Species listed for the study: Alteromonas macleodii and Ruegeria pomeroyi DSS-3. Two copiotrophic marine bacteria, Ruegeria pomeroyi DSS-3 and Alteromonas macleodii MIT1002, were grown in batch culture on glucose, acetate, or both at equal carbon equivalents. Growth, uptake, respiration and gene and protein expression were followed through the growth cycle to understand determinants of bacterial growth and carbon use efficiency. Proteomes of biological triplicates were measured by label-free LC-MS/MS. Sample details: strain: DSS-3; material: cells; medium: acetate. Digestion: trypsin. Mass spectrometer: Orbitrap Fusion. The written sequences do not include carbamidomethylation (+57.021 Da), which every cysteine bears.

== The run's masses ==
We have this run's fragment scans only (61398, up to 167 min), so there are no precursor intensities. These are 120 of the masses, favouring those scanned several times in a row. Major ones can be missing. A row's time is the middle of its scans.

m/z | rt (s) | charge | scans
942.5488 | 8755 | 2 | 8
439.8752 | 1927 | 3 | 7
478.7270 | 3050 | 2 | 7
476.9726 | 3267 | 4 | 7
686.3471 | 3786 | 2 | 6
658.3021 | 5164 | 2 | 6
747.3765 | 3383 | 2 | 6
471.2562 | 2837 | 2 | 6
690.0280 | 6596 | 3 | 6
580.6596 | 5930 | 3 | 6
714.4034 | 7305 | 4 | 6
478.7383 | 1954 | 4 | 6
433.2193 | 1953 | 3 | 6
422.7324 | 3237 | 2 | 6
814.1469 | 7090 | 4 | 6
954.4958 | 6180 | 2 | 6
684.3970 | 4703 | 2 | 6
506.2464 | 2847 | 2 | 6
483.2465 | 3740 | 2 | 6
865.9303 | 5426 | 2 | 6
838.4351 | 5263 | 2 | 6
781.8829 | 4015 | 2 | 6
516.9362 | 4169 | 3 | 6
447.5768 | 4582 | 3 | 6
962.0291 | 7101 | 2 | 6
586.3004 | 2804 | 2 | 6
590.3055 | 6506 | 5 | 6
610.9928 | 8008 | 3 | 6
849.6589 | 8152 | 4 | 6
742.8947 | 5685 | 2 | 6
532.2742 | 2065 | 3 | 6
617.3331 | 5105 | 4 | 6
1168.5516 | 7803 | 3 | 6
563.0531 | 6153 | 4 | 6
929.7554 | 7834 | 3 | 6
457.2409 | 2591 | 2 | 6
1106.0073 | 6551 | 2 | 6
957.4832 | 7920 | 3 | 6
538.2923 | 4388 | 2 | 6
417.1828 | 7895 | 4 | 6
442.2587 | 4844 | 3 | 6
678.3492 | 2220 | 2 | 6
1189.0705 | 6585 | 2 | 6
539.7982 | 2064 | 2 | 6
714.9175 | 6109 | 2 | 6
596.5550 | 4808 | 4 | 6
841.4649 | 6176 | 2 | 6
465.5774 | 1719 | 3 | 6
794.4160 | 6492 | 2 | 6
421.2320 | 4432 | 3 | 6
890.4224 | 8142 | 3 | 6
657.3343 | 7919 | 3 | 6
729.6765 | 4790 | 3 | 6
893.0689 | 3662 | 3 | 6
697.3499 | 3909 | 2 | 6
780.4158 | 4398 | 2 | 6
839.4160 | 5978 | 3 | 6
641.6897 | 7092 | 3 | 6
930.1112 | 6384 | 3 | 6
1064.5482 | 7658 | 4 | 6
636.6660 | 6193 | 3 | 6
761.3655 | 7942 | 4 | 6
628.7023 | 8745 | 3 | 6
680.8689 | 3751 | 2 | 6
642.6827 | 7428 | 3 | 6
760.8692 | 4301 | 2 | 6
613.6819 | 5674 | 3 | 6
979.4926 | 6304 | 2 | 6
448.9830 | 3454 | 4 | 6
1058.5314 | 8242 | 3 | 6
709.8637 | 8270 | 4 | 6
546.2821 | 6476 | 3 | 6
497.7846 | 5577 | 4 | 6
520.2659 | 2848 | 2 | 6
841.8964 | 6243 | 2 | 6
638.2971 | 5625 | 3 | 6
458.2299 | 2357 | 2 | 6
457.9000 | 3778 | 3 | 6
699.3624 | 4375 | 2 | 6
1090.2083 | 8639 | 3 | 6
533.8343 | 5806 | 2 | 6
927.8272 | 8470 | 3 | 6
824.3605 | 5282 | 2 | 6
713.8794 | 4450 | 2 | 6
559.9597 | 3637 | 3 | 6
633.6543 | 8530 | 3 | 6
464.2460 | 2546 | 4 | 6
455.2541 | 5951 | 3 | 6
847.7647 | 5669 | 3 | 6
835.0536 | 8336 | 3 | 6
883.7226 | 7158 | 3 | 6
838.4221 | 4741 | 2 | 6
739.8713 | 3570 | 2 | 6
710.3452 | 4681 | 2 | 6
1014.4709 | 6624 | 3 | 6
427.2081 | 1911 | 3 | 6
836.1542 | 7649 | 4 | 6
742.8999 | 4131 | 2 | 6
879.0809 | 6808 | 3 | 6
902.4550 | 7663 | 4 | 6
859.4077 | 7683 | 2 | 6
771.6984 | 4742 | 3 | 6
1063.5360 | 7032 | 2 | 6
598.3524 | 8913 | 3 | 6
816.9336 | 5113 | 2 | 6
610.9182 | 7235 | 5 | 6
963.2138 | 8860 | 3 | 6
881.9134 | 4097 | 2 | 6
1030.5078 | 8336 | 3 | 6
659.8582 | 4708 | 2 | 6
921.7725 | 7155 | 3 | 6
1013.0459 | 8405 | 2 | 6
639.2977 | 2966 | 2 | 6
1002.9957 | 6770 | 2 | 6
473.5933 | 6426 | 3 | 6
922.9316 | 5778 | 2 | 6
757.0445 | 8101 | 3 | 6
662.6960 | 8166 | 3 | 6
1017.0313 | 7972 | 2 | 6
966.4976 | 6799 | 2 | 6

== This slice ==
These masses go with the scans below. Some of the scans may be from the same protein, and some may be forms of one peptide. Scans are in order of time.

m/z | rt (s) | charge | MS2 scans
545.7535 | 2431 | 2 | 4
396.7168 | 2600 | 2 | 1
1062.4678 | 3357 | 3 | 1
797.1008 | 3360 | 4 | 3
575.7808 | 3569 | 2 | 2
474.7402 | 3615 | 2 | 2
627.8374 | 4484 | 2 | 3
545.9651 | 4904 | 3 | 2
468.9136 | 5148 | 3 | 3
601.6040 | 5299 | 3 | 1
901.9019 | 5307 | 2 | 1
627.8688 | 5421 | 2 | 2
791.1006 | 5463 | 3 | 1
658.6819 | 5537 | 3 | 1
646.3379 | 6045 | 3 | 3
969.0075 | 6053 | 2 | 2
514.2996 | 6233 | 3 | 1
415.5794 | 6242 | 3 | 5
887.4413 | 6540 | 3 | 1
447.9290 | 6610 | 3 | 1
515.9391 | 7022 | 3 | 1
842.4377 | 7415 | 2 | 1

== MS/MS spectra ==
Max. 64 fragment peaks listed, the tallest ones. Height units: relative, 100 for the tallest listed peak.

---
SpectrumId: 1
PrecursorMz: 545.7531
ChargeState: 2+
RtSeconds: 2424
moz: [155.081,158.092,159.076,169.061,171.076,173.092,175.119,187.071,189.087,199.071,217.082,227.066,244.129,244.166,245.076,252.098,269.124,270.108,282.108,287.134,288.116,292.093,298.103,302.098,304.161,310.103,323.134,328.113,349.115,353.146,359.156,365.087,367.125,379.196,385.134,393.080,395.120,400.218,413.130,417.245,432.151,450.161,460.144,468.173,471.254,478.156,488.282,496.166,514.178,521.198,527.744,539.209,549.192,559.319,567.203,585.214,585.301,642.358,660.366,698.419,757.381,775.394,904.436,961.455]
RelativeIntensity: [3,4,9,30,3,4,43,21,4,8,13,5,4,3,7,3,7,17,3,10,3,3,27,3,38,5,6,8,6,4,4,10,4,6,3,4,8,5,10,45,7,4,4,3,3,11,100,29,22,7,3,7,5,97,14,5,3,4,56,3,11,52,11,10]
Explained peaks:
y1+ +R: 175.12
y2+ +E: 304.16
y3+ +I: 417.25
y4+ +A: 488.28
y5+ +A: 559.32
y6+ +T: 660.37
y7+ +D: 775.39
y8+ +E: 904.44
y9+ +G: 961.46
b2+ +EG: 187.07
y1-NH3+: 158.09
y2-NH3+: 287.13
y3-NH3+: 400.22
y4-NH3+: 471.25
y6-H2O+: 642.36
y7-H2O+: 757.38
y7-H2O++: 379.20
b2-H2O+: 169.06
b3-H2O+: 298.10
b4-H2O+: 413.13
b5-H2O+: 514.18
b6-H2O+: 585.21
a2+: 159.08
a3+: 288.12
int(TA-H2O): 155.08
int(TA): 173.09
int(DT-CO): 189.09
int(DT-H2O): 199.07
int(DT): 217.08
int(ED-H2O): 227.07
int(TAA): 244.13
int(ED): 245.08
int(GED): 302.10
int(DTAA): 359.16
Candidate sequences:
1. EGEDTAAIER: secure
Source protein: ATP-dependent Clp protease, ATP-binding subunit ClpA (clpA, Q5LNN4)

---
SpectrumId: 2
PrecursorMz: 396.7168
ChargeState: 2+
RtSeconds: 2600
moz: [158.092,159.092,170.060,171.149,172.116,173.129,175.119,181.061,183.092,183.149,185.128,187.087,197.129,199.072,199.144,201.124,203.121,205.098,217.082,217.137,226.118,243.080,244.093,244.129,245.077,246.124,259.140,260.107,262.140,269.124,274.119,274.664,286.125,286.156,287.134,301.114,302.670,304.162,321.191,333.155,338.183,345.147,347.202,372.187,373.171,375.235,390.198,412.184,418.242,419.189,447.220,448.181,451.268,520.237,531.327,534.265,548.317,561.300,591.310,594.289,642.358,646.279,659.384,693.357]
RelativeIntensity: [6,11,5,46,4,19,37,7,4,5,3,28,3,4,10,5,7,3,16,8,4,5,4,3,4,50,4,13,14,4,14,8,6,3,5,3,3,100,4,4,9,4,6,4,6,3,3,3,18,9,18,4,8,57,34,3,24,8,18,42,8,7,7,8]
Explained peaks:
y2+ +DK: 262.14
y3+ +Q: 390.20
y4+ +G: 447.22
y5+ +F: 594.29
y6+ +V: 693.36
b2+ +VV: 199.14
y2-H2O+: 244.13
y3-H2O+: 372.19
y3-NH3+: 373.17
a2+: 171.15
int(GQD): 301.11
int(FGQ): 333.16
int(FGQD): 448.18
Candidate sequences:
1. VVFGQDK: secure
Source protein: ATP-dependent Clp protease, ATP-binding subunit ClpA (clpA, Q5LNN4)

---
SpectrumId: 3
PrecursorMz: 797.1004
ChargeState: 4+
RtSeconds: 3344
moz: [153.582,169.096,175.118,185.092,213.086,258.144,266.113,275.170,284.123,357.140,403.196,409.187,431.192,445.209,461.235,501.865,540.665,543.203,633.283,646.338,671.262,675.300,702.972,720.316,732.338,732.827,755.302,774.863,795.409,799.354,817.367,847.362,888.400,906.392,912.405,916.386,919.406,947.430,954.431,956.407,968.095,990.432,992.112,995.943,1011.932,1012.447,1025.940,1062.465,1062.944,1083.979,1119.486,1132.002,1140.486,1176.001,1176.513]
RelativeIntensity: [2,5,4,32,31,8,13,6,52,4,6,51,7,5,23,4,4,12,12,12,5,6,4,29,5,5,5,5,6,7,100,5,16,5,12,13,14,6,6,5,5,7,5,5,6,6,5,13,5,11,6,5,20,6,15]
Explained peaks:
y2+ +QK: 275.17
y4+ +GE: 461.24
y6+ +GD: 633.28
y7+ +S: 720.32
y8+ +P: 817.37
y8++: 409.19
y9+ +A: 888.40
y11+ +SS: 1062.47
y28+++: 968.10
b2+ +DP: 213.09
b3+ +A: 284.12
b4+ +F: 431.19
b18++: 947.43
b19++ +E: 1011.93
y2-NH3+: 258.14
y8-H2O+: 799.35
b3-H2O+: 266.11
b22-H2O++: 1140.49
b23-H2O++: 1176.00
b23-NH3++: 1176.51
a2+: 185.09
a4+: 403.20
int(PA): 169.10
int(PSGD): 357.14
int(PSGDGE): 543.20
Candidate sequences:
1. DPAFGENRPVTGAEHGEEETSSAPSGDGEQK: probable
Source protein: ATP-dependent Clp protease, ATP-binding subunit ClpA (clpA, Q5LNN4)

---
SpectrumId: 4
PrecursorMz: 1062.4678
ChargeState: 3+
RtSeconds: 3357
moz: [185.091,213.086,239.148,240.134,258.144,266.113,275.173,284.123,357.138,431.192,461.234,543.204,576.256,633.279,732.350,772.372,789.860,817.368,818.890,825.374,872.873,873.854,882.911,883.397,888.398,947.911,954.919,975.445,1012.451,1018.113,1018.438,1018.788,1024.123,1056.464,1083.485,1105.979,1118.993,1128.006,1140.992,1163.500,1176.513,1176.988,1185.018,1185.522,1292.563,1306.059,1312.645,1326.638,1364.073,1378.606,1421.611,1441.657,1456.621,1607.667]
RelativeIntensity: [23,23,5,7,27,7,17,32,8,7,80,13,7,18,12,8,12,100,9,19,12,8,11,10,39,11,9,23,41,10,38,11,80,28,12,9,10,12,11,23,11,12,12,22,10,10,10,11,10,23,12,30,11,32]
The same neutral mass as scan 3, in a different charge state and at about the same time. Shared peaks include that scan's b2+, b3+, b4+, y2+, y4+, y6+, y8+ and y9+.
Explained peaks:
y2+ +QK: 275.17
y4+ +GE: 461.23
y5+ +D: 576.26
y6+ +G: 633.28
y8+ +PS: 817.37
y9+ +A: 888.40
y10+ +S: 975.45
y12+ +TS: 1163.50
y13+ +E: 1292.56
y14+ +E: 1421.61
y16+ +GE: 1607.67
y17++ +H: 872.87
y30+++: 1024.12
b2+ +DP: 213.09
b3+ +A: 284.12
b4+ +F: 431.19
b13+: 1312.65
b14+ +E: 1441.66
b15++ +H: 789.86
b17++ +GE: 882.91
b21++: 1105.98
b23++ +SA: 1185.02
y2-NH3+: 258.14
b3-H2O+: 266.11
b22-NH3++: 1140.99
b23-NH3++: 1176.51
a2+: 185.09
precursor-H2O+++: 1056.46
int(PSGD): 357.14
int(PSGDGE): 543.20
b23++ iso1: 1185.52
Candidate sequences:
1. DPAFGENRPVTGAEHGEEETSSAPSGDGEQK: secure
Source protein: ATP-dependent Clp protease, ATP-binding subunit ClpA (clpA, Q5LNN4)

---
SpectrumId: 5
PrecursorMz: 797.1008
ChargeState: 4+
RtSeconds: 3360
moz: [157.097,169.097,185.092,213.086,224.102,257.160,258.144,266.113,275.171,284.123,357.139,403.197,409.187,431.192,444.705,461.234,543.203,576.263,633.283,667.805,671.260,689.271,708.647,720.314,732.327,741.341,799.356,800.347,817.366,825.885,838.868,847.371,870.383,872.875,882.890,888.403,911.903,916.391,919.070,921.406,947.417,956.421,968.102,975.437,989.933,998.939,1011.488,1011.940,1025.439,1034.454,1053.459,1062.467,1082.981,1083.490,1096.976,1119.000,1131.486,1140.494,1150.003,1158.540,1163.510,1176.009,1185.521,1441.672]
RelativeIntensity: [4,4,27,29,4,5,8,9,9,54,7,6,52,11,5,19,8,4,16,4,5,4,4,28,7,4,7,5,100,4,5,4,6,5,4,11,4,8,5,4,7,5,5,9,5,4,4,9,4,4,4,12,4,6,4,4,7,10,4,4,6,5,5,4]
Same precursor as scan 3 and at about the same time. Recurring here: scan 3's y2+, y4+, y6+, y7+, y8+, y8++, y9+ and y11+.
Explained peaks:
y2+ +QK: 275.17
y4+ +GE: 461.23
y5+ +D: 576.26
y6+ +G: 633.28
y7+ +S: 720.31
y8+ +P: 817.37
y8++: 409.19
y9+ +A: 888.40
y9++: 444.71
y10+ +S: 975.44
y11+ +S: 1062.47
y12+ +T: 1163.51
y23++: 1150.00
y27+++: 919.07
b2+ +DP: 213.09
b3+ +A: 284.12
b4+ +F: 431.19
b14+: 1441.67
b17++ +HGE: 882.89
b18++ +E: 947.42
b19++ +E: 1011.94
b20+++ +T: 708.65
y2-H2O+: 257.16
y2-NH3+: 258.14
y8-H2O+: 799.36
y8-NH3+: 800.35
b3-H2O+: 266.11
b20-H2O++: 1053.46
b21-H2O++: 1096.98
b22-H2O++: 1140.49
b23-H2O++: 1176.01
a2+: 185.09
a4+: 403.20
int(PA): 169.10
int(PSGD): 357.14
int(PSGDGE): 543.20
Candidate sequences:
1. DPAFGENRPVTGAEHGEEETSSAPSGDGEQK: secure
Source protein: ATP-dependent Clp protease, ATP-binding subunit ClpA (clpA, Q5LNN4)

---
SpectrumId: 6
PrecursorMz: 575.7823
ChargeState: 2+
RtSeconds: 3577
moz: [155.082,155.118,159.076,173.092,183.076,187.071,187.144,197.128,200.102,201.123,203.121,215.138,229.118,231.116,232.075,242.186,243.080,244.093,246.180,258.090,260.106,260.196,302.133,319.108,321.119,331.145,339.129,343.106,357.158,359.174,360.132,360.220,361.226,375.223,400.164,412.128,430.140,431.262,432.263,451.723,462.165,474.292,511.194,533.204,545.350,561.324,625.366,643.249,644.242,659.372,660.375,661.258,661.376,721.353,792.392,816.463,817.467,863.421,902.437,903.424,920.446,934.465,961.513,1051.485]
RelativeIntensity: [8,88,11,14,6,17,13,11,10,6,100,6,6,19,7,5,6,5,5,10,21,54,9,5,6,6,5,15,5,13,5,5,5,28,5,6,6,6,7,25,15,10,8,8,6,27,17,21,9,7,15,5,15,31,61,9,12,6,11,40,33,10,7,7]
Explained peaks:
y2+ +LK: 260.20
y3+ +D: 375.22
y4+ +V: 474.29
y5+ +S: 561.32
y6+ +C: 721.35
y7+ +A: 792.39
y8+ +Q: 920.45
y9+ +M: 1051.49
b2+ +VM: 231.12
b3+ +Q: 359.17
y2-H2O+: 242.19
y8-H2O+: 902.44
y8-NH3+: 903.42
y8-H2O++: 451.72
a2+: 203.12
int(QA): 200.10
int(DL-CO): 201.12
int(DL): 229.12
int(AC): 232.08
int(MQ): 260.11
int(SVD): 302.13
int(ACS): 319.11
int(MQA): 331.15
int(QAC): 360.13
int(CSVD): 462.17
Candidate sequences:
1. VMQACSVDLK: secure
Source protein: ATP-dependent Clp protease, ATP-binding subunit ClpA (clpA, Q5LNN4)

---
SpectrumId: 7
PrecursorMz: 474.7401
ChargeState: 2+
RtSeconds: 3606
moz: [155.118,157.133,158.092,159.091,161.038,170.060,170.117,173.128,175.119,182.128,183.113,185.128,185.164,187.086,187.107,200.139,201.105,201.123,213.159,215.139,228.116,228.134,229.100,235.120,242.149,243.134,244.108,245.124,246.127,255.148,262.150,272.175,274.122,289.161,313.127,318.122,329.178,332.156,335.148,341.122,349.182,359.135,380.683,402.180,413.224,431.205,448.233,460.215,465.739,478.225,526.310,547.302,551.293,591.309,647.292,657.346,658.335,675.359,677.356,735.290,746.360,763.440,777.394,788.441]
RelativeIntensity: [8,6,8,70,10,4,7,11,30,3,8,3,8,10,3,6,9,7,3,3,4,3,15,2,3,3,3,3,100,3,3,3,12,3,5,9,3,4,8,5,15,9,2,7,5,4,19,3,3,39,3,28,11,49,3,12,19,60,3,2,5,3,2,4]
Explained peaks:
y1+ +R: 175.12
y2+ +C: 335.15
y3+ +L: 448.23
y4+ +V: 547.30
y5+ +Q: 675.36
y6+ +I: 788.44
b2+ +CI: 274.12
b3+ +Q: 402.18
y1-NH3+: 158.09
y2-NH3+: 318.12
y3-NH3+: 431.21
y5-NH3+: 658.34
a2+: 246.13
precursor-H2O++: 465.74
int(VL-CO): 185.16
int(QV-CO): 200.14
int(VL): 213.16
int(QV): 228.13
int(IQ): 242.15
Candidate sequences:
1. CIQVLCR: secure
Source protein: ATP-dependent Clp protease, ATP-binding subunit ClpA (clpA, Q5LNN4)
Probable second peptide in the scan: DGWIESSR [z=2] - y2+ 262.15, y3+ 349.18, b3+ 359.14, y4+ 478.23, y5+ 591.31

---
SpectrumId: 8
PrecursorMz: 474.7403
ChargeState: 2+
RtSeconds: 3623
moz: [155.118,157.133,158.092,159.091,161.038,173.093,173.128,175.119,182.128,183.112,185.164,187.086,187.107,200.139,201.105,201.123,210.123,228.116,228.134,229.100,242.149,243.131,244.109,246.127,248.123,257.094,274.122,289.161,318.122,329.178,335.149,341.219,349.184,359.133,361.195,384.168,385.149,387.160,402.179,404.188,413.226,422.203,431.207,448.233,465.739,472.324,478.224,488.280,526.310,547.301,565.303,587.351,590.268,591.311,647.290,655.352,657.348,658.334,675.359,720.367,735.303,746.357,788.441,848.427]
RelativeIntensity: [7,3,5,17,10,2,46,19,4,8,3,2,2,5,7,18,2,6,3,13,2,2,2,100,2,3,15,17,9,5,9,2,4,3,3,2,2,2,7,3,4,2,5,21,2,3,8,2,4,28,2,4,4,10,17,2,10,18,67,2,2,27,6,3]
Same precursor as scan 7 and at about the same time. The peaks in common include that scan's b2+, b3+, y1+, y2+, y3+, y4+, y5+ and y6+.
Explained peaks:
y1+ +R: 175.12
y2+ +C: 335.15
y3+ +L: 448.23
y4+ +V: 547.30
y5+ +Q: 675.36
y6+ +I: 788.44
b2+ +CI: 274.12
b3+ +Q: 402.18
y1-NH3+: 158.09
y2-NH3+: 318.12
y3-NH3+: 431.21
y5-NH3+: 658.33
b3-H2O+: 384.17
b3-NH3+: 385.15
a2+: 246.13
precursor-H2O++: 465.74
int(QV-CO): 200.14
int(QV): 228.13
int(IQ): 242.15
int(IQV): 341.22
Candidate sequences:
1. CIQVLCR: secure
Source protein: ATP-dependent Clp protease, ATP-binding subunit ClpA (clpA, Q5LNN4)
Probable second peptide in the scan: DGWIESSR [z=2] - y3+ 349.18, b3+ 359.13, y4+ 478.22, y5+ 591.31

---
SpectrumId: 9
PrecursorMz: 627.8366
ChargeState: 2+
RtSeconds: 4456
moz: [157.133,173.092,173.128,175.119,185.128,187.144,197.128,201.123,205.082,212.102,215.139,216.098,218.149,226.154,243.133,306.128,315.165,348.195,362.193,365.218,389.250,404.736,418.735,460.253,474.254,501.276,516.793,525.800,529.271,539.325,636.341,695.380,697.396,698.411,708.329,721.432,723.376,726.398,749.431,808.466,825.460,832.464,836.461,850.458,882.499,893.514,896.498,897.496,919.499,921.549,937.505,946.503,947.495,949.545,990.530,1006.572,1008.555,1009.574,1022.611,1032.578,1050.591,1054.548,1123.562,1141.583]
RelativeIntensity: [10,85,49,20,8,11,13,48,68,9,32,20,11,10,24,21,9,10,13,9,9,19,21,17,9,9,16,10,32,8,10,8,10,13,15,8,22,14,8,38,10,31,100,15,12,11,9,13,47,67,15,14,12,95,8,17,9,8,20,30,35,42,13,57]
Explained peaks:
y2+ +AD: 205.08
y3+ +T: 306.13
y7+: 726.40
y8+ +R: 882.50
y10+ +GD: 1054.55
y11+ +S: 1141.58
b2+ +IS: 201.12
b5+ +GDR: 529.27
b7+ +PP: 723.38
b7++: 362.19
b8+ +L: 836.46
b8++: 418.74
b9+ +L: 949.55
b10+ +T: 1050.59
b10++: 525.80
y11-H2O+: 1123.56
b10-H2O+: 1032.58
b10-H2O++: 516.79
a2+: 173.13
a5+: 501.28
a7+: 695.38
a8+: 808.47
a9+: 921.55
int(TA): 173.09
int(LT-CO): 187.14
int(LT-H2O): 197.13
int(LT): 215.14
Candidate sequences:
1. ISGDRPPLLTAD: secure
Source protein: ATP-dependent Clp protease, ATP-binding subunit ClpA (clpA, Q5LNN4)

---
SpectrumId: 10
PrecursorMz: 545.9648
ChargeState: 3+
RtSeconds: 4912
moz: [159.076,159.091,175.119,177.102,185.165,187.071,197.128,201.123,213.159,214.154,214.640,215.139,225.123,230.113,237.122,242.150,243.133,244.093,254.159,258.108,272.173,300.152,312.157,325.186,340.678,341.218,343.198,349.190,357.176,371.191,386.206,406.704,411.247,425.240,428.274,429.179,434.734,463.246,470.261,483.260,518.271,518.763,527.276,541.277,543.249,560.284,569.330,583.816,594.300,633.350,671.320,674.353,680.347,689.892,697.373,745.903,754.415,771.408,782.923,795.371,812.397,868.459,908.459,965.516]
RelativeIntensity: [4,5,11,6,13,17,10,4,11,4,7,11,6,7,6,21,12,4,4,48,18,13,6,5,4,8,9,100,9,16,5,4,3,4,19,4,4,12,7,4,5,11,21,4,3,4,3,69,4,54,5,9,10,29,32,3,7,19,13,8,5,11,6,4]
Explained peaks:
y1+ +R: 175.12
y2+ +P: 272.17
y3+ +R: 428.27
y3++: 214.64
y6+ +GPD: 697.37
y6++: 349.19
y7+ +D: 812.40
y7++: 406.70
y8++ +I: 463.25
y9++ +Q: 527.28
y10++ +L: 583.82
y11++ +V: 633.35
y12++ +L: 689.89
y13++ +E: 754.42
y14++ +G: 782.92
b3+ +AGE: 258.11
b4+ +L: 371.19
b5+ +V: 470.26
y2-H2O+: 254.16
y3-NH3+: 411.25
y6-NH3+: 680.35
y6-NH3++: 340.68
y7-NH3+: 795.37
y8-NH3+: 908.46
y9-H2O++: 518.27
y9-NH3++: 518.76
y13-NH3++: 745.90
b13-NH3++: 674.35
a3+: 230.11
a4+: 343.20
int(GE-CO): 159.08
int(LV-CO): 185.17
int(GE): 187.07
int(LV): 213.16
int(LQ-CO): 214.15
int(EL-CO): 215.14
int(EL-H2O): 225.12
int(LQ): 242.15
int(EL): 243.13
int(VLQ): 341.22
int(QID): 357.18
Candidate sequences:
1. AGELVLQIDGPDRPR: secure
Source protein: ATP-dependent Clp protease, ATP-binding subunit ClpA (clpA, Q5LNN4)

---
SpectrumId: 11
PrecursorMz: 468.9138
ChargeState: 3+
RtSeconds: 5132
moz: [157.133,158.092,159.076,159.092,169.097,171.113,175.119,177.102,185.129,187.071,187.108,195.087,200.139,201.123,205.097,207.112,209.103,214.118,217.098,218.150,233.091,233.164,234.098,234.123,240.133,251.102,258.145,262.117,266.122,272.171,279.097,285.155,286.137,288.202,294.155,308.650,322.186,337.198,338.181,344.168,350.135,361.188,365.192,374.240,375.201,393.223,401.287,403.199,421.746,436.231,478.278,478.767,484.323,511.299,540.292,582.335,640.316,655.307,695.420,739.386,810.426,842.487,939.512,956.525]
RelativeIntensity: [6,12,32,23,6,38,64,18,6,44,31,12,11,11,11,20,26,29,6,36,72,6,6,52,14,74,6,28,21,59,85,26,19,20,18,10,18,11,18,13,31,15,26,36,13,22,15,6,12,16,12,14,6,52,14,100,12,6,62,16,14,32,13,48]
Explained peaks:
y2+ +AK: 218.15
y4+ +GV: 374.24
y5+ +H: 511.30
y6+ +A: 582.34
y7+ +I: 695.42
y8+ +F: 842.49
y8++: 421.75
y9+ +N: 956.53
y9++: 478.77
b2+ +YD: 279.10
b3+ +A: 350.14
y2-H2O+: 200.14
y2-NH3+: 201.12
y9-NH3+: 939.51
a2+: 251.10
int(AHG): 266.12
int(AVN): 285.16
int(DAV): 286.14
int(HGV): 294.16
int(IAH): 322.19
int(VNF): 361.19
int(AHGV): 365.19
int(NFI): 375.20
Candidate sequences:
1. YDAVNFIAHGVAK: secure
Source protein: ATP-dependent Clp protease, ATP-binding subunit ClpA (clpA, Q5LNN4)

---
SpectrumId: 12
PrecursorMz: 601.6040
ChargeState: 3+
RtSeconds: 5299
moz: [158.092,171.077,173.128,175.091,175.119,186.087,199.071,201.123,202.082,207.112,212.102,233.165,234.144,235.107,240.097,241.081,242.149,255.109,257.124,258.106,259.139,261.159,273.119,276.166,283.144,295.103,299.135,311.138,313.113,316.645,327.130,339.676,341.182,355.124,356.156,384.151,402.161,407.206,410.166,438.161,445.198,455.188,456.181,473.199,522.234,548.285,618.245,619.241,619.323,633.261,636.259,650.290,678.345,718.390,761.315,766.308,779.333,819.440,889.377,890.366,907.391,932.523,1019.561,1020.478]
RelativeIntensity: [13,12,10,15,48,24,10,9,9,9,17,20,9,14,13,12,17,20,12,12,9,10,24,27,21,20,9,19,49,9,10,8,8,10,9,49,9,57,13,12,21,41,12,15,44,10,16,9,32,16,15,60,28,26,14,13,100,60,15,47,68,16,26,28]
Explained peaks:
y1+ +R: 175.12
y2+ +T: 276.17
y3+ +M: 407.21
y4+ +D: 522.23
y5+ +Q: 650.29
y6+ +E: 779.33
y7+ +Q: 907.39
y8+ +L: 1020.48
b4+: 402.16
b5+ +A: 473.20
b6+ +Y: 636.26
y1-NH3+: 158.09
y2-NH3+: 259.14
y5-NH3+: 633.26
y5-H2O++: 316.65
y7-H2O+: 889.38
y7-NH3+: 890.37
y7-H2O++: 445.20
b2-H2O+: 199.07
b3-H2O+: 313.11
b4-H2O+: 384.15
b5-H2O+: 455.19
b6-H2O+: 618.25
b6-NH3+: 619.24
b7-NH3+: 766.31
int(NA): 186.09
int(SN): 202.08
int(AY-CO): 207.11
int(FL-CO): 233.17
int(AY): 235.11
int(QE-H2O): 240.10
int(LQ): 242.15
int(SNA-H2O): 255.11
int(NAA): 257.12
int(QE): 258.11
int(FL): 261.16
int(SNA): 273.12
int(YF-CO): 283.14
int(YF): 311.14
Candidate sequences:
1. ESNAAYFLQEQDMTR: secure
Source protein: ATP-dependent Clp protease, ATP-binding subunit ClpA (clpA, Q5LNN4)

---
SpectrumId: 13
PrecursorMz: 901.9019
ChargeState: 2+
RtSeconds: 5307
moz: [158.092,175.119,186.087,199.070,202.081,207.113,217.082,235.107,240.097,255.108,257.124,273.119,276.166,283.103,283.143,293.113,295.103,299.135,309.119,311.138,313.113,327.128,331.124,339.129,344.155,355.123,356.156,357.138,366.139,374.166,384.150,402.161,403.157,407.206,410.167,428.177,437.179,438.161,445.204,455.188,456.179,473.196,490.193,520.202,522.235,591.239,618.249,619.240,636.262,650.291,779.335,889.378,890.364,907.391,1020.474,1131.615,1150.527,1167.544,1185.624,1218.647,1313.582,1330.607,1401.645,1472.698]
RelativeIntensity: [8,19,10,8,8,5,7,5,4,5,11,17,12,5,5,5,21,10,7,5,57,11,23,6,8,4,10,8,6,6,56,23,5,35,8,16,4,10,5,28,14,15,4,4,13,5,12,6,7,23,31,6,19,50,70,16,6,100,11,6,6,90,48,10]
The same neutral mass as scan 12, at another charge and at about the same time. Shared peaks include that scan's y1+, y2+, y3+, y4+, y5+, y6+, y7+ and y8+.
Explained peaks:
y1+ +R: 175.12
y2+ +T: 276.17
y3+ +M: 407.21
y4+ +D: 522.24
y5+ +Q: 650.29
y6+ +E: 779.34
y7+ +Q: 907.39
y8+ +L: 1020.47
y9+ +F: 1167.54
y10+ +Y: 1330.61
y11+ +A: 1401.65
b2+ +ES: 217.08
b3+ +N: 331.12
b4+ +A: 402.16
b5+ +A: 473.20
b6+ +Y: 636.26
y1-NH3+: 158.09
y7-H2O+: 889.38
y7-NH3+: 890.36
y9-NH3+: 1150.53
y10-NH3+: 1313.58
b2-H2O+: 199.07
b3-H2O+: 313.11
b4-H2O+: 384.15
b5-H2O+: 455.19
b6-H2O+: 618.25
b6-NH3+: 619.24
a4+: 374.17
a5+: 445.20
int(NA): 186.09
int(SN): 202.08
int(AY-CO): 207.11
int(AY): 235.11
int(SNA-H2O): 255.11
int(NAA): 257.12
int(SNA): 273.12
int(YF-CO): 283.14
int(YF): 311.14
int(SNAA): 344.16
Candidate sequences:
1. ESNAAYFLQEQDMTR: secure
Source protein: ATP-dependent Clp protease, ATP-binding subunit ClpA (clpA, Q5LNN4)

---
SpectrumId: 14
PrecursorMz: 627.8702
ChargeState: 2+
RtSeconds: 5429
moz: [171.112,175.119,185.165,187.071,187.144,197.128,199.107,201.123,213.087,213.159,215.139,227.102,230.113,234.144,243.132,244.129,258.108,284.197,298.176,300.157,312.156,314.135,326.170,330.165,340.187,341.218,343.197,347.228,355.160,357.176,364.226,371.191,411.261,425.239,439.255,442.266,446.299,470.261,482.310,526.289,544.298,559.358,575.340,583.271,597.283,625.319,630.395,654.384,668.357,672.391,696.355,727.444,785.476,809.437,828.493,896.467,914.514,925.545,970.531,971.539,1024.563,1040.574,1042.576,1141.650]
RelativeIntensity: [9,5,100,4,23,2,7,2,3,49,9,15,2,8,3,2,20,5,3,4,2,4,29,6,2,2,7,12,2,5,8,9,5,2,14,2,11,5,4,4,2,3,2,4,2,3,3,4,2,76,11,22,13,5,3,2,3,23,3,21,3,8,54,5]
Explained peaks:
y2+ +SK: 234.14
y3+ +L: 347.23
y4+ +V: 446.30
y5+ +E: 575.34
y6+ +P: 672.39
y7+ +I: 785.48
y8+ +E: 914.51
y9+ +G: 971.54
y10+ +A: 1042.58
y11+ +V: 1141.65
b2+ +IV: 213.16
b3+ +A: 284.20
b4+ +G: 341.22
b5+ +E: 470.26
b8+ +IPE: 809.44
y6-H2O+: 654.38
y10-H2O+: 1024.56
a2+: 185.17
a5+: 442.27
int(VA): 171.11
int(GE): 187.07
int(PE-CO): 199.11
int(LS): 201.12
int(EI-CO): 215.14
int(PE): 227.10
int(EI): 243.13
int(AGE): 258.11
int(GEI): 300.16
int(PEV): 326.17
int(EIP): 340.19
int(VAGE): 357.18
int(AGEI): 371.19
int(IPEV): 439.26
int(PEVLS): 526.29
Candidate sequences:
1. IVAGEIPEVLSK: secure
Source protein: ATP-dependent Clp protease, ATP-binding subunit ClpA (clpA, Q5LNN4)

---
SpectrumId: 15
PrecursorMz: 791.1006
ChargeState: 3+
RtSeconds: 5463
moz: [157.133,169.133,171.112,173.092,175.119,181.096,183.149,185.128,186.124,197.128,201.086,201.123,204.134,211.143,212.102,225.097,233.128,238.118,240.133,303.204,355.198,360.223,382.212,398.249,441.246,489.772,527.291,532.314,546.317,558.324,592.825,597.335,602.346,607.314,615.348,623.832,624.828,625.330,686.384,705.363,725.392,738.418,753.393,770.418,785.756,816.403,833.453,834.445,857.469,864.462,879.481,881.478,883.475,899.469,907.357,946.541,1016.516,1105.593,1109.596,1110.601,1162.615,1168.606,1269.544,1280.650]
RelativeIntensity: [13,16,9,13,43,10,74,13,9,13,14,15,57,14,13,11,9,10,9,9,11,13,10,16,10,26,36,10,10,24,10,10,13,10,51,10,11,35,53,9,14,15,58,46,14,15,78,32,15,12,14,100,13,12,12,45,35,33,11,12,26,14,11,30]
Explained peaks:
y2+ +GK: 204.13
y3+ +V: 303.20
y4+ +G: 360.22
y6+ +PT: 558.32
y7+ +G: 615.35
y8+ +A: 686.38
y9+ +F: 833.45
y10+ +L: 946.54
y11+ +Y: 1109.60
y13+ +GN: 1280.65
b4+: 398.25
b5+ +E: 527.29
b7+ +PE: 753.39
b8+ +K: 881.48
b8++: 441.25
b9++ +P: 489.77
b10++ +I: 546.32
y2-H2O+: 186.12
y7-H2O+: 597.34
b6-NH3+: 607.31
b8-NH3+: 864.46
b15-H2O++: 834.45
a7+: 725.39
int(GL): 171.11
int(PI-CO): 183.15
int(PI): 211.14
int(PEK): 355.20
int(PIGN): 382.21
y11+ iso1: 1110.60
Candidate sequences:
1. AGLREPEKPIGNYLFAGPTGVGK: probable
Source protein: ATP-dependent Clp protease, ATP-binding subunit ClpA (clpA, Q5LNN4)

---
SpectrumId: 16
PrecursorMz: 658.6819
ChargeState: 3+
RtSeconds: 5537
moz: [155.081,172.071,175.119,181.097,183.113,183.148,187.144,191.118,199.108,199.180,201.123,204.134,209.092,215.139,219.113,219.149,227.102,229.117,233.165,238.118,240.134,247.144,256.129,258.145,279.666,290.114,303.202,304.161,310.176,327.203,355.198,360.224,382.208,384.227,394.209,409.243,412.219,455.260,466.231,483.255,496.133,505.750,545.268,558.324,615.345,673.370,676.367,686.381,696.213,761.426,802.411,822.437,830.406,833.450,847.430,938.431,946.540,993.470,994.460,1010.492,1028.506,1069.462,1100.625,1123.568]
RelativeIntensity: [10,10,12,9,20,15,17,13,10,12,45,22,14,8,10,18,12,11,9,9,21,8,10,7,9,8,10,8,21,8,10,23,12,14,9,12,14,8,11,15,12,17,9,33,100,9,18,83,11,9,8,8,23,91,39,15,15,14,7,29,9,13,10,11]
Relative to scan 15, the neutral mass is about 397.26 Da lighter. The peaks in common include scan 15's y2+, y3+, y4+, y6+, y7+, y8+, y9+ and y10+.
Explained peaks:
y2+ +GK: 204.13
y3+ +V: 303.20
y4+ +G: 360.22
y6+ +PT: 558.32
y6++: 279.67
y7+ +G: 615.35
y8+ +A: 686.38
y9+ +F: 833.45
y10+ +L: 946.54
b2+ +EP: 227.10
b9+: 1028.51
b2-H2O+: 209.09
b4-H2O+: 466.23
b6-H2O+: 676.37
b8-H2O+: 847.43
b9-H2O+: 1010.49
b9-H2O++: 505.75
b10-H2O+: 1123.57
a2+: 199.11
int(GP): 155.08
int(GN): 172.07
int(FA-CO): 191.12
int(FA): 219.11
int(GPT-H2O): 238.12
int(EK-H2O): 240.13
int(GPT): 256.13
int(EK): 258.15
int(PEK): 355.20
int(PIGN): 382.21
int(PTGVG): 412.22
int(PIGNY): 545.27
Candidate sequences:
1. EPEKPIGNYLFAGPTGVGK: secure
Source protein: ATP-dependent Clp protease, ATP-binding subunit ClpA (clpA, Q5LNN4)

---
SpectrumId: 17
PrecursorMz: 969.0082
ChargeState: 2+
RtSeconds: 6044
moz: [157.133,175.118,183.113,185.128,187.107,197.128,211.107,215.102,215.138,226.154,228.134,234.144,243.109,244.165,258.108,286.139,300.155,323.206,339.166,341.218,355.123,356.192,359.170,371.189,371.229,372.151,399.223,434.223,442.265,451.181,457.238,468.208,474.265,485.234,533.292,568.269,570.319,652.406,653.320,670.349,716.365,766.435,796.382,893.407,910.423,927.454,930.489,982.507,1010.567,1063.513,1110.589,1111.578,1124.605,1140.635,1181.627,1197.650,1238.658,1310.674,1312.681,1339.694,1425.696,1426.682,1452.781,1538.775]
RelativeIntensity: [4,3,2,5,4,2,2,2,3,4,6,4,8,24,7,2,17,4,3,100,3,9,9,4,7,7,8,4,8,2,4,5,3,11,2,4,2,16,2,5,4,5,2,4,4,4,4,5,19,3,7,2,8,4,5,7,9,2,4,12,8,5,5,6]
Explained peaks:
y2+ +SK: 234.14
y4+ +AE: 434.22
y5+ +V: 533.29
y11+: 1110.59
y12+ +A: 1181.63
y13+ +E: 1310.67
y14+ +D: 1425.70
y15+ +I: 1538.78
b2+ +AI: 185.13
b3+ +D: 300.16
b4+ +V: 399.22
a2+: 157.13
a4+: 371.23
Candidate sequences:
1. AIDVIDEAGAAQHLVAESK: probable
Source protein: ATP-dependent Clp protease, ATP-binding subunit ClpA (clpA, Q5LNN4)

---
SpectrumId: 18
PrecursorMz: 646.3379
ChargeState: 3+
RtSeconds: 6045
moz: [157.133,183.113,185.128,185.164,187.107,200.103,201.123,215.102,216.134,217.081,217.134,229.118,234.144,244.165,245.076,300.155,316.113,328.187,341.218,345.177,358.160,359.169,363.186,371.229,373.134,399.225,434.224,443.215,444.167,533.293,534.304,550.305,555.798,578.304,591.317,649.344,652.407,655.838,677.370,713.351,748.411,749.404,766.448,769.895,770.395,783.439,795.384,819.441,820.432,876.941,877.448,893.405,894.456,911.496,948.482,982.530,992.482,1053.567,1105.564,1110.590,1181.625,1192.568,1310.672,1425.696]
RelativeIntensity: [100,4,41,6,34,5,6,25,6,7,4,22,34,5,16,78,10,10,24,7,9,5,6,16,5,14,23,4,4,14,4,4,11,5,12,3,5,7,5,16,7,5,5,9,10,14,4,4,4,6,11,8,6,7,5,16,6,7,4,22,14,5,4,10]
The same neutral mass as scan 17, at another charge and at about the same time. Recurring here: that scan's b4+, y2+, y4+, y5+, y11+, y12+, y13+ and y14+.
Explained peaks:
y2+ +SK: 234.14
y3+ +E: 363.19
y4+ +A: 434.22
y5+ +V: 533.29
y7+ +HL: 783.44
y8+ +Q: 911.50
y9+ +A: 982.53
y10+ +A: 1053.57
y11+ +G: 1110.59
y11++: 555.80
y12+ +A: 1181.63
y12++: 591.32
y13+ +E: 1310.67
y13++: 655.84
y14+ +D: 1425.70
y14++: 713.35
y15++ +I: 769.90
y17++ +DV: 876.94
b2+ +AI: 185.13
b3+ +D: 300.16
b4+ +V: 399.23
y2-H2O+: 216.13
y3-H2O+: 345.18
a2+: 157.13
a4+: 371.23
int(DV-CO): 187.11
int(AQ): 200.10
int(ID-CO): 201.12
int(DV): 215.10
int(ES): 217.08
int(ID): 229.12
int(DE): 245.08
int(DEA): 316.11
int(IDV): 328.19
int(IDE): 358.16
int(DEAG): 373.13
int(DVID): 443.22
y15++ iso1: 770.40
y17++ iso1: 877.45
Candidate sequences:
1. AIDVIDEAGAAQHLVAESK: secure
Source protein: ATP-dependent Clp protease, ATP-binding subunit ClpA (clpA, Q5LNN4)

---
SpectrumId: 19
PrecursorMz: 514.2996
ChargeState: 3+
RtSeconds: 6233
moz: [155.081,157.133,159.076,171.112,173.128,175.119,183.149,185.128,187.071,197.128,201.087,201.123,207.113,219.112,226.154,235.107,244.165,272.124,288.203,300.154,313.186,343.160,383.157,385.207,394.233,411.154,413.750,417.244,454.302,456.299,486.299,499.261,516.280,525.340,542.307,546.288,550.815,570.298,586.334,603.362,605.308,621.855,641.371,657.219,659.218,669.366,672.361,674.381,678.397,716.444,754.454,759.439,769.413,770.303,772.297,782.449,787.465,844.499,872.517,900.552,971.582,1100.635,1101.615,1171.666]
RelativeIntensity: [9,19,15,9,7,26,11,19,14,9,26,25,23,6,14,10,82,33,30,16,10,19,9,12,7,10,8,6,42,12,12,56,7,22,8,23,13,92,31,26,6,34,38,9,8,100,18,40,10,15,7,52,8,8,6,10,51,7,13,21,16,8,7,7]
Explained peaks:
y2+ +PK: 244.17
y4+ +PL: 454.30
y5+ +A: 525.34
y7+ +SF: 759.44
y8+ +I: 872.52
y9+ +V: 971.58
y9++: 486.30
b4+: 499.26
b5+ +A: 570.30
b6+ +V: 669.37
b7+ +I: 782.45
y2-H2O+: 226.15
a6+: 641.37
a7+: 754.45
Candidate sequences:
1. NRLDAVISFAPLPK: secure
Source protein: ATP-dependent Clp protease, ATP-binding subunit ClpA (clpA, Q5LNN4)
Probable second peptide in the scan: ADIAAEAILKEELR [z=3] - y1+ 175.12, b2+ 187.07, y2+ 288.20, b3+ 300.15, y3+ 417.24, y4+ 546.29, y5+ 674.38, y6+ 787.47, y7+ 900.55, y9+ 1100.64, y10+ 1171.67

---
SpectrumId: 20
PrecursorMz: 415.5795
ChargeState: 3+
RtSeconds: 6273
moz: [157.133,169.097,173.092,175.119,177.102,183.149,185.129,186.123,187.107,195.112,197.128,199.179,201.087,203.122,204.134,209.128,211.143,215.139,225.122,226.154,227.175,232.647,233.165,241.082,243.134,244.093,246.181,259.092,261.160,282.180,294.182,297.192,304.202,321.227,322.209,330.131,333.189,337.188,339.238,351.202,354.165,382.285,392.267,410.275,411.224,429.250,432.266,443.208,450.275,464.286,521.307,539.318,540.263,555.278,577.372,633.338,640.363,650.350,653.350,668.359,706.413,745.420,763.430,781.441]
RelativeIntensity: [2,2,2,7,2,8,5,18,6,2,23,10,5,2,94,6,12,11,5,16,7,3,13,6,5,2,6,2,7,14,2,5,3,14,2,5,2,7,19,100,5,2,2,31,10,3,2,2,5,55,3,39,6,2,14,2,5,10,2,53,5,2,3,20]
Explained peaks:
y2+ +GK: 204.13
y3+ +F: 351.20
y4+ +L: 464.29
y4++: 232.65
y5+ +L: 577.37
y6+ +E: 706.41
b2+ +KP: 226.15
b3+ +L: 339.24
b4+ +A: 410.28
b5+ +E: 539.32
b6+ +E: 668.36
b7+ +L: 781.44
b9++ +LF: 521.31
y2-H2O+: 186.12
y2-NH3+: 187.11
y3-H2O+: 333.19
b2-NH3+: 209.13
b3-H2O+: 321.23
b3-NH3+: 322.21
b4-H2O+: 392.27
b4-NH3++: 197.13
b5-H2O++: 261.16
b6-H2O+: 650.35
b7-H2O+: 763.43
a6+: 640.36
int(LA-CO): 157.13
int(AE-CO): 173.09
int(PL-CO): 183.15
int(LA): 185.13
int(LL-CO): 199.18
int(AE): 201.09
int(PL): 211.14
int(EL-CO): 215.14
int(EL-H2O): 225.12
int(LL): 227.18
int(EE-H2O): 241.08
int(EL): 243.13
int(EE): 259.09
int(PLA): 282.18
int(AEE): 330.13
int(PLAE): 411.22
int(PLAEE): 540.26
int(PLAEEL): 653.35
Candidate sequences:
1. KPLAEELLFGK: secure
Source protein: ATP-dependent Clp protease, ATP-binding subunit ClpA (clpA, Q5LNN4)

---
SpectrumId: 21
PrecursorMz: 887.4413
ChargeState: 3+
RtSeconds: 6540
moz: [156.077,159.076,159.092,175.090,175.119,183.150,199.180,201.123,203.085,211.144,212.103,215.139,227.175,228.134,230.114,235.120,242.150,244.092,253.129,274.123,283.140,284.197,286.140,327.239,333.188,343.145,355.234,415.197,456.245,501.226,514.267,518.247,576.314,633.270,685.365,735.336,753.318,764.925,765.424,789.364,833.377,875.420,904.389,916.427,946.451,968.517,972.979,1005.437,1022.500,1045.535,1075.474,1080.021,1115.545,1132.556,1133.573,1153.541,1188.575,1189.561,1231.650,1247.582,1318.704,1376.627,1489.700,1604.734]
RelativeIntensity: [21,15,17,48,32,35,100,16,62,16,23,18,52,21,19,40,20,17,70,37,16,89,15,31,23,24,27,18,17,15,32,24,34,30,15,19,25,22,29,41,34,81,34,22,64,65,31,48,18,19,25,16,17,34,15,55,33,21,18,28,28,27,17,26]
Explained peaks:
y1+ +H: 156.08
y2+ +P: 253.13
y4+ +QH: 518.25
y5+ +D: 633.27
y7+ +GV: 789.36
y8+ +D: 904.39
y9+ +T: 1005.44
y18++: 946.45
y22++: 1153.54
b2+ +LI: 227.18
b3+ +G: 284.20
b4+ +A: 355.23
y2-H2O+: 235.12
a2+: 199.18
a4+: 327.24
int(GGL): 228.13
int(IGA): 242.15
int(PPGY): 415.20
int(PPGYV): 514.27
Candidate sequences:
1. LIGAPPGYVGFDQGGLLTDGVDQHPH: probable
Source protein: ATP-dependent Clp protease, ATP-binding subunit ClpA (clpA, Q5LNN4)

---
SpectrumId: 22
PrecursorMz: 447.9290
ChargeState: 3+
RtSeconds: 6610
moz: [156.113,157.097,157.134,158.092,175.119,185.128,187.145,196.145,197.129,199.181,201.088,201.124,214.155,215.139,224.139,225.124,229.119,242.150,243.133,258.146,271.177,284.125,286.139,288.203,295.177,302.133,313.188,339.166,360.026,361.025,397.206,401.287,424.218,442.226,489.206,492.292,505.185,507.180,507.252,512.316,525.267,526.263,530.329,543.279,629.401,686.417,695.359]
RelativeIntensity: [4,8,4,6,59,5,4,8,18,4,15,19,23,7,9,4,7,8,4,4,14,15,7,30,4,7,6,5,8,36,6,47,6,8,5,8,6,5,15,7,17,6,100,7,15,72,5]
Explained peaks:
y1+ +R: 175.12
y2+ +L: 288.20
y3+ +L: 401.29
y4+ +E: 530.33
y5+ +V: 629.40
y6+ +G: 686.42
b2+ +QL: 242.15
b3+ +A: 313.19
b4+ +E: 442.23
b5+ +T: 543.28
y1-NH3+: 158.09
y2-NH3+: 271.18
y4-H2O+: 512.32
b2-H2O+: 224.14
b2-NH3+: 225.12
b3-H2O+: 295.18
b4-H2O+: 424.22
b5-H2O+: 525.27
a2+: 214.16
int(GV): 157.10
int(LA-CO): 157.13
int(LA): 185.13
int(TL-CO): 187.15
int(TL-H2O): 197.13
int(AE): 201.09
int(VE-CO): 201.12
int(TL): 215.14
int(VE): 229.12
int(EL): 243.13
int(AET-H2O): 284.13
int(GVE): 286.14
int(AET): 302.13
Candidate sequences:
1. QLAETLGVELLR: secure
Source protein: ATP-dependent Clp protease, ATP-binding subunit ClpA (clpA, Q5LNN4)

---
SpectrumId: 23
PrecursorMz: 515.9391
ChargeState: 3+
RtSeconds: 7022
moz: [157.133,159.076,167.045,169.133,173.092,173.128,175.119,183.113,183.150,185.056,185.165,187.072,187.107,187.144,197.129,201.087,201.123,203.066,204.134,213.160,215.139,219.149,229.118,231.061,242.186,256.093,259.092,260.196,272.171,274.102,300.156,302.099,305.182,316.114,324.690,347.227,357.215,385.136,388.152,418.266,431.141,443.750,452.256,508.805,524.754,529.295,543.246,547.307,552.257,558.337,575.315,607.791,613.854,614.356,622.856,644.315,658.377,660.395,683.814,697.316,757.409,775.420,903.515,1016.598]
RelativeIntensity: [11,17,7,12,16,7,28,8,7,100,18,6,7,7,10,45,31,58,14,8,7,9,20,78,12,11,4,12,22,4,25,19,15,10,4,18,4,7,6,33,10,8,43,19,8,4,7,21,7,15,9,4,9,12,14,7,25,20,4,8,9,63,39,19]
Explained peaks:
y2+ +LK: 260.20
y3+ +S: 347.23
y4+ +A: 418.27
y5+ +E: 547.31
y6+ +L: 660.40
y7+ +D: 775.42
y8+ +K: 903.52
y8++: 452.26
y9+ +L: 1016.60
y9++: 508.81
y10++ +V: 558.34
y11++ +E: 622.86
y12++ +A: 658.38
b2+ +DD: 231.06
b3+ +A: 302.10
b4+ +E: 431.14
y2-H2O+: 242.19
y4-NH3++: 201.12
y5-H2O+: 529.30
y7-H2O+: 757.41
y8-NH3++: 443.75
y11-H2O++: 613.85
a2+: 203.07
a3+: 274.10
int(AS): 159.08
int(AE-CO): 173.09
int(VL-CO): 185.17
int(DA): 187.07
int(AE): 201.09
int(VL): 213.16
int(EV): 229.12
int(AEV): 300.16
int(DAE): 316.11
int(LKD): 357.22
y11-H2O++ iso1: 614.36
Candidate sequences:
1. DDAEVLKDLEASLK: secure
Source protein: ATP-dependent Clp protease, ATP-binding subunit ClpA (clpA, Q5LNN4)

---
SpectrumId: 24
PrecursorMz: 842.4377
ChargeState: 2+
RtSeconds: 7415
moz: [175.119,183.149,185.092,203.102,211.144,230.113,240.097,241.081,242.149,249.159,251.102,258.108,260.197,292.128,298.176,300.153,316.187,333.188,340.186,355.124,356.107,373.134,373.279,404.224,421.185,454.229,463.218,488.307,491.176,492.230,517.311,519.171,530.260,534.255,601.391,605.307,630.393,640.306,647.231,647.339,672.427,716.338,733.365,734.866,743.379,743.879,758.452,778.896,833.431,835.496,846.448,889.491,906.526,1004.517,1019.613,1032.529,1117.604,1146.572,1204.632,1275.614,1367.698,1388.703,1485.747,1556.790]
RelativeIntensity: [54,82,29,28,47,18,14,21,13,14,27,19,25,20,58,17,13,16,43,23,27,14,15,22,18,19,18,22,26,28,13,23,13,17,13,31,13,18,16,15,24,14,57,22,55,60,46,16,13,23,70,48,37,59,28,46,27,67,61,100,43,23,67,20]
Explained peaks:
y1+ +R: 175.12
y3+ +GT: 333.19
y4+ +A: 404.22
y5+ +L: 517.31
y6+ +L: 630.39
y8+ +GA: 758.45
y9+ +M: 889.49
y10+ +D: 1004.52
y11+ +L: 1117.60
y12+ +S: 1204.63
y13+ +Y: 1367.70
b2+ +TT: 203.10
b3+ +I: 316.19
b2-H2O+: 185.09
b3-H2O+: 298.18
precursor-NH3++: 833.43
int(AGT): 230.11
int(GAL): 242.15
Candidate sequences:
1. TTIYSLDMGALLAGTR via the M+1 peak: probable
Source protein: ATP-dependent Clp protease, ATP-binding subunit ClpA (clpA, Q5LNN4)

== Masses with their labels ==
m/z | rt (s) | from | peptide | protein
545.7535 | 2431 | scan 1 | EGEDTAAIER | clpA
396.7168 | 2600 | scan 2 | VVFGQDK | clpA
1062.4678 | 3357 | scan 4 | DPAFGENRPVTGAEHGEEETSSAPSGDGEQK | clpA
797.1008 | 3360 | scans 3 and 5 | DPAFGENRPVTGAEHGEEETSSAPSGDGEQK | clpA
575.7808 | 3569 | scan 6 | VMQACSVDLK | clpA
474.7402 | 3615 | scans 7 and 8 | CIQVLCR | clpA
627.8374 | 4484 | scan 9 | ISGDRPPLLTAD | clpA
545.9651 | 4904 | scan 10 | AGELVLQIDGPDRPR | clpA
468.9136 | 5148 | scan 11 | YDAVNFIAHGVAK | clpA
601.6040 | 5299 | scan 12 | ESNAAYFLQEQDMTR | clpA
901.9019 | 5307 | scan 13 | ESNAAYFLQEQDMTR | clpA
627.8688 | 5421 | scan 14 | IVAGEIPEVLSK | clpA
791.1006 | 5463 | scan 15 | AGLREPEKPIGNYLFAGPTGVGK | clpA
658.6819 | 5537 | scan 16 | EPEKPIGNYLFAGPTGVGK | clpA
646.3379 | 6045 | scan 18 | AIDVIDEAGAAQHLVAESK | clpA
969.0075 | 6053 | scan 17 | AIDVIDEAGAAQHLVAESK | clpA
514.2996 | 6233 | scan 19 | NRLDAVISFAPLPK | clpA
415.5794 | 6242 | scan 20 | KPLAEELLFGK | clpA
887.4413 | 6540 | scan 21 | LIGAPPGYVGFDQGGLLTDGVDQHPH | clpA
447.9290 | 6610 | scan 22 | QLAETLGVELLR | clpA
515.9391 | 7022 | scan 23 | DDAEVLKDLEASLK | clpA
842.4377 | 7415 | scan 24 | TTIYSLDMGALLAGTR via the M+1 peak | clpA

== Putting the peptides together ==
- Scans 1, 2, 3, 4, 5, 6, 7, 8, 9, 10, 11, 12, 13, 14, 15, 16, 17, 18, 19, 20, 21, 22, 23 and 24: 19 peptides of ATP-dependent Clp protease, ATP-binding subunit ClpA (clpA, Q5LNN4). These scans cover residues 45-54, 119-177, 210-216, 243-270, 410-428, 456-469, 471-477, 491-513, 519-530, 545-570, 637-646, 654-667, 726-736 and 749-775 of its 775 residues.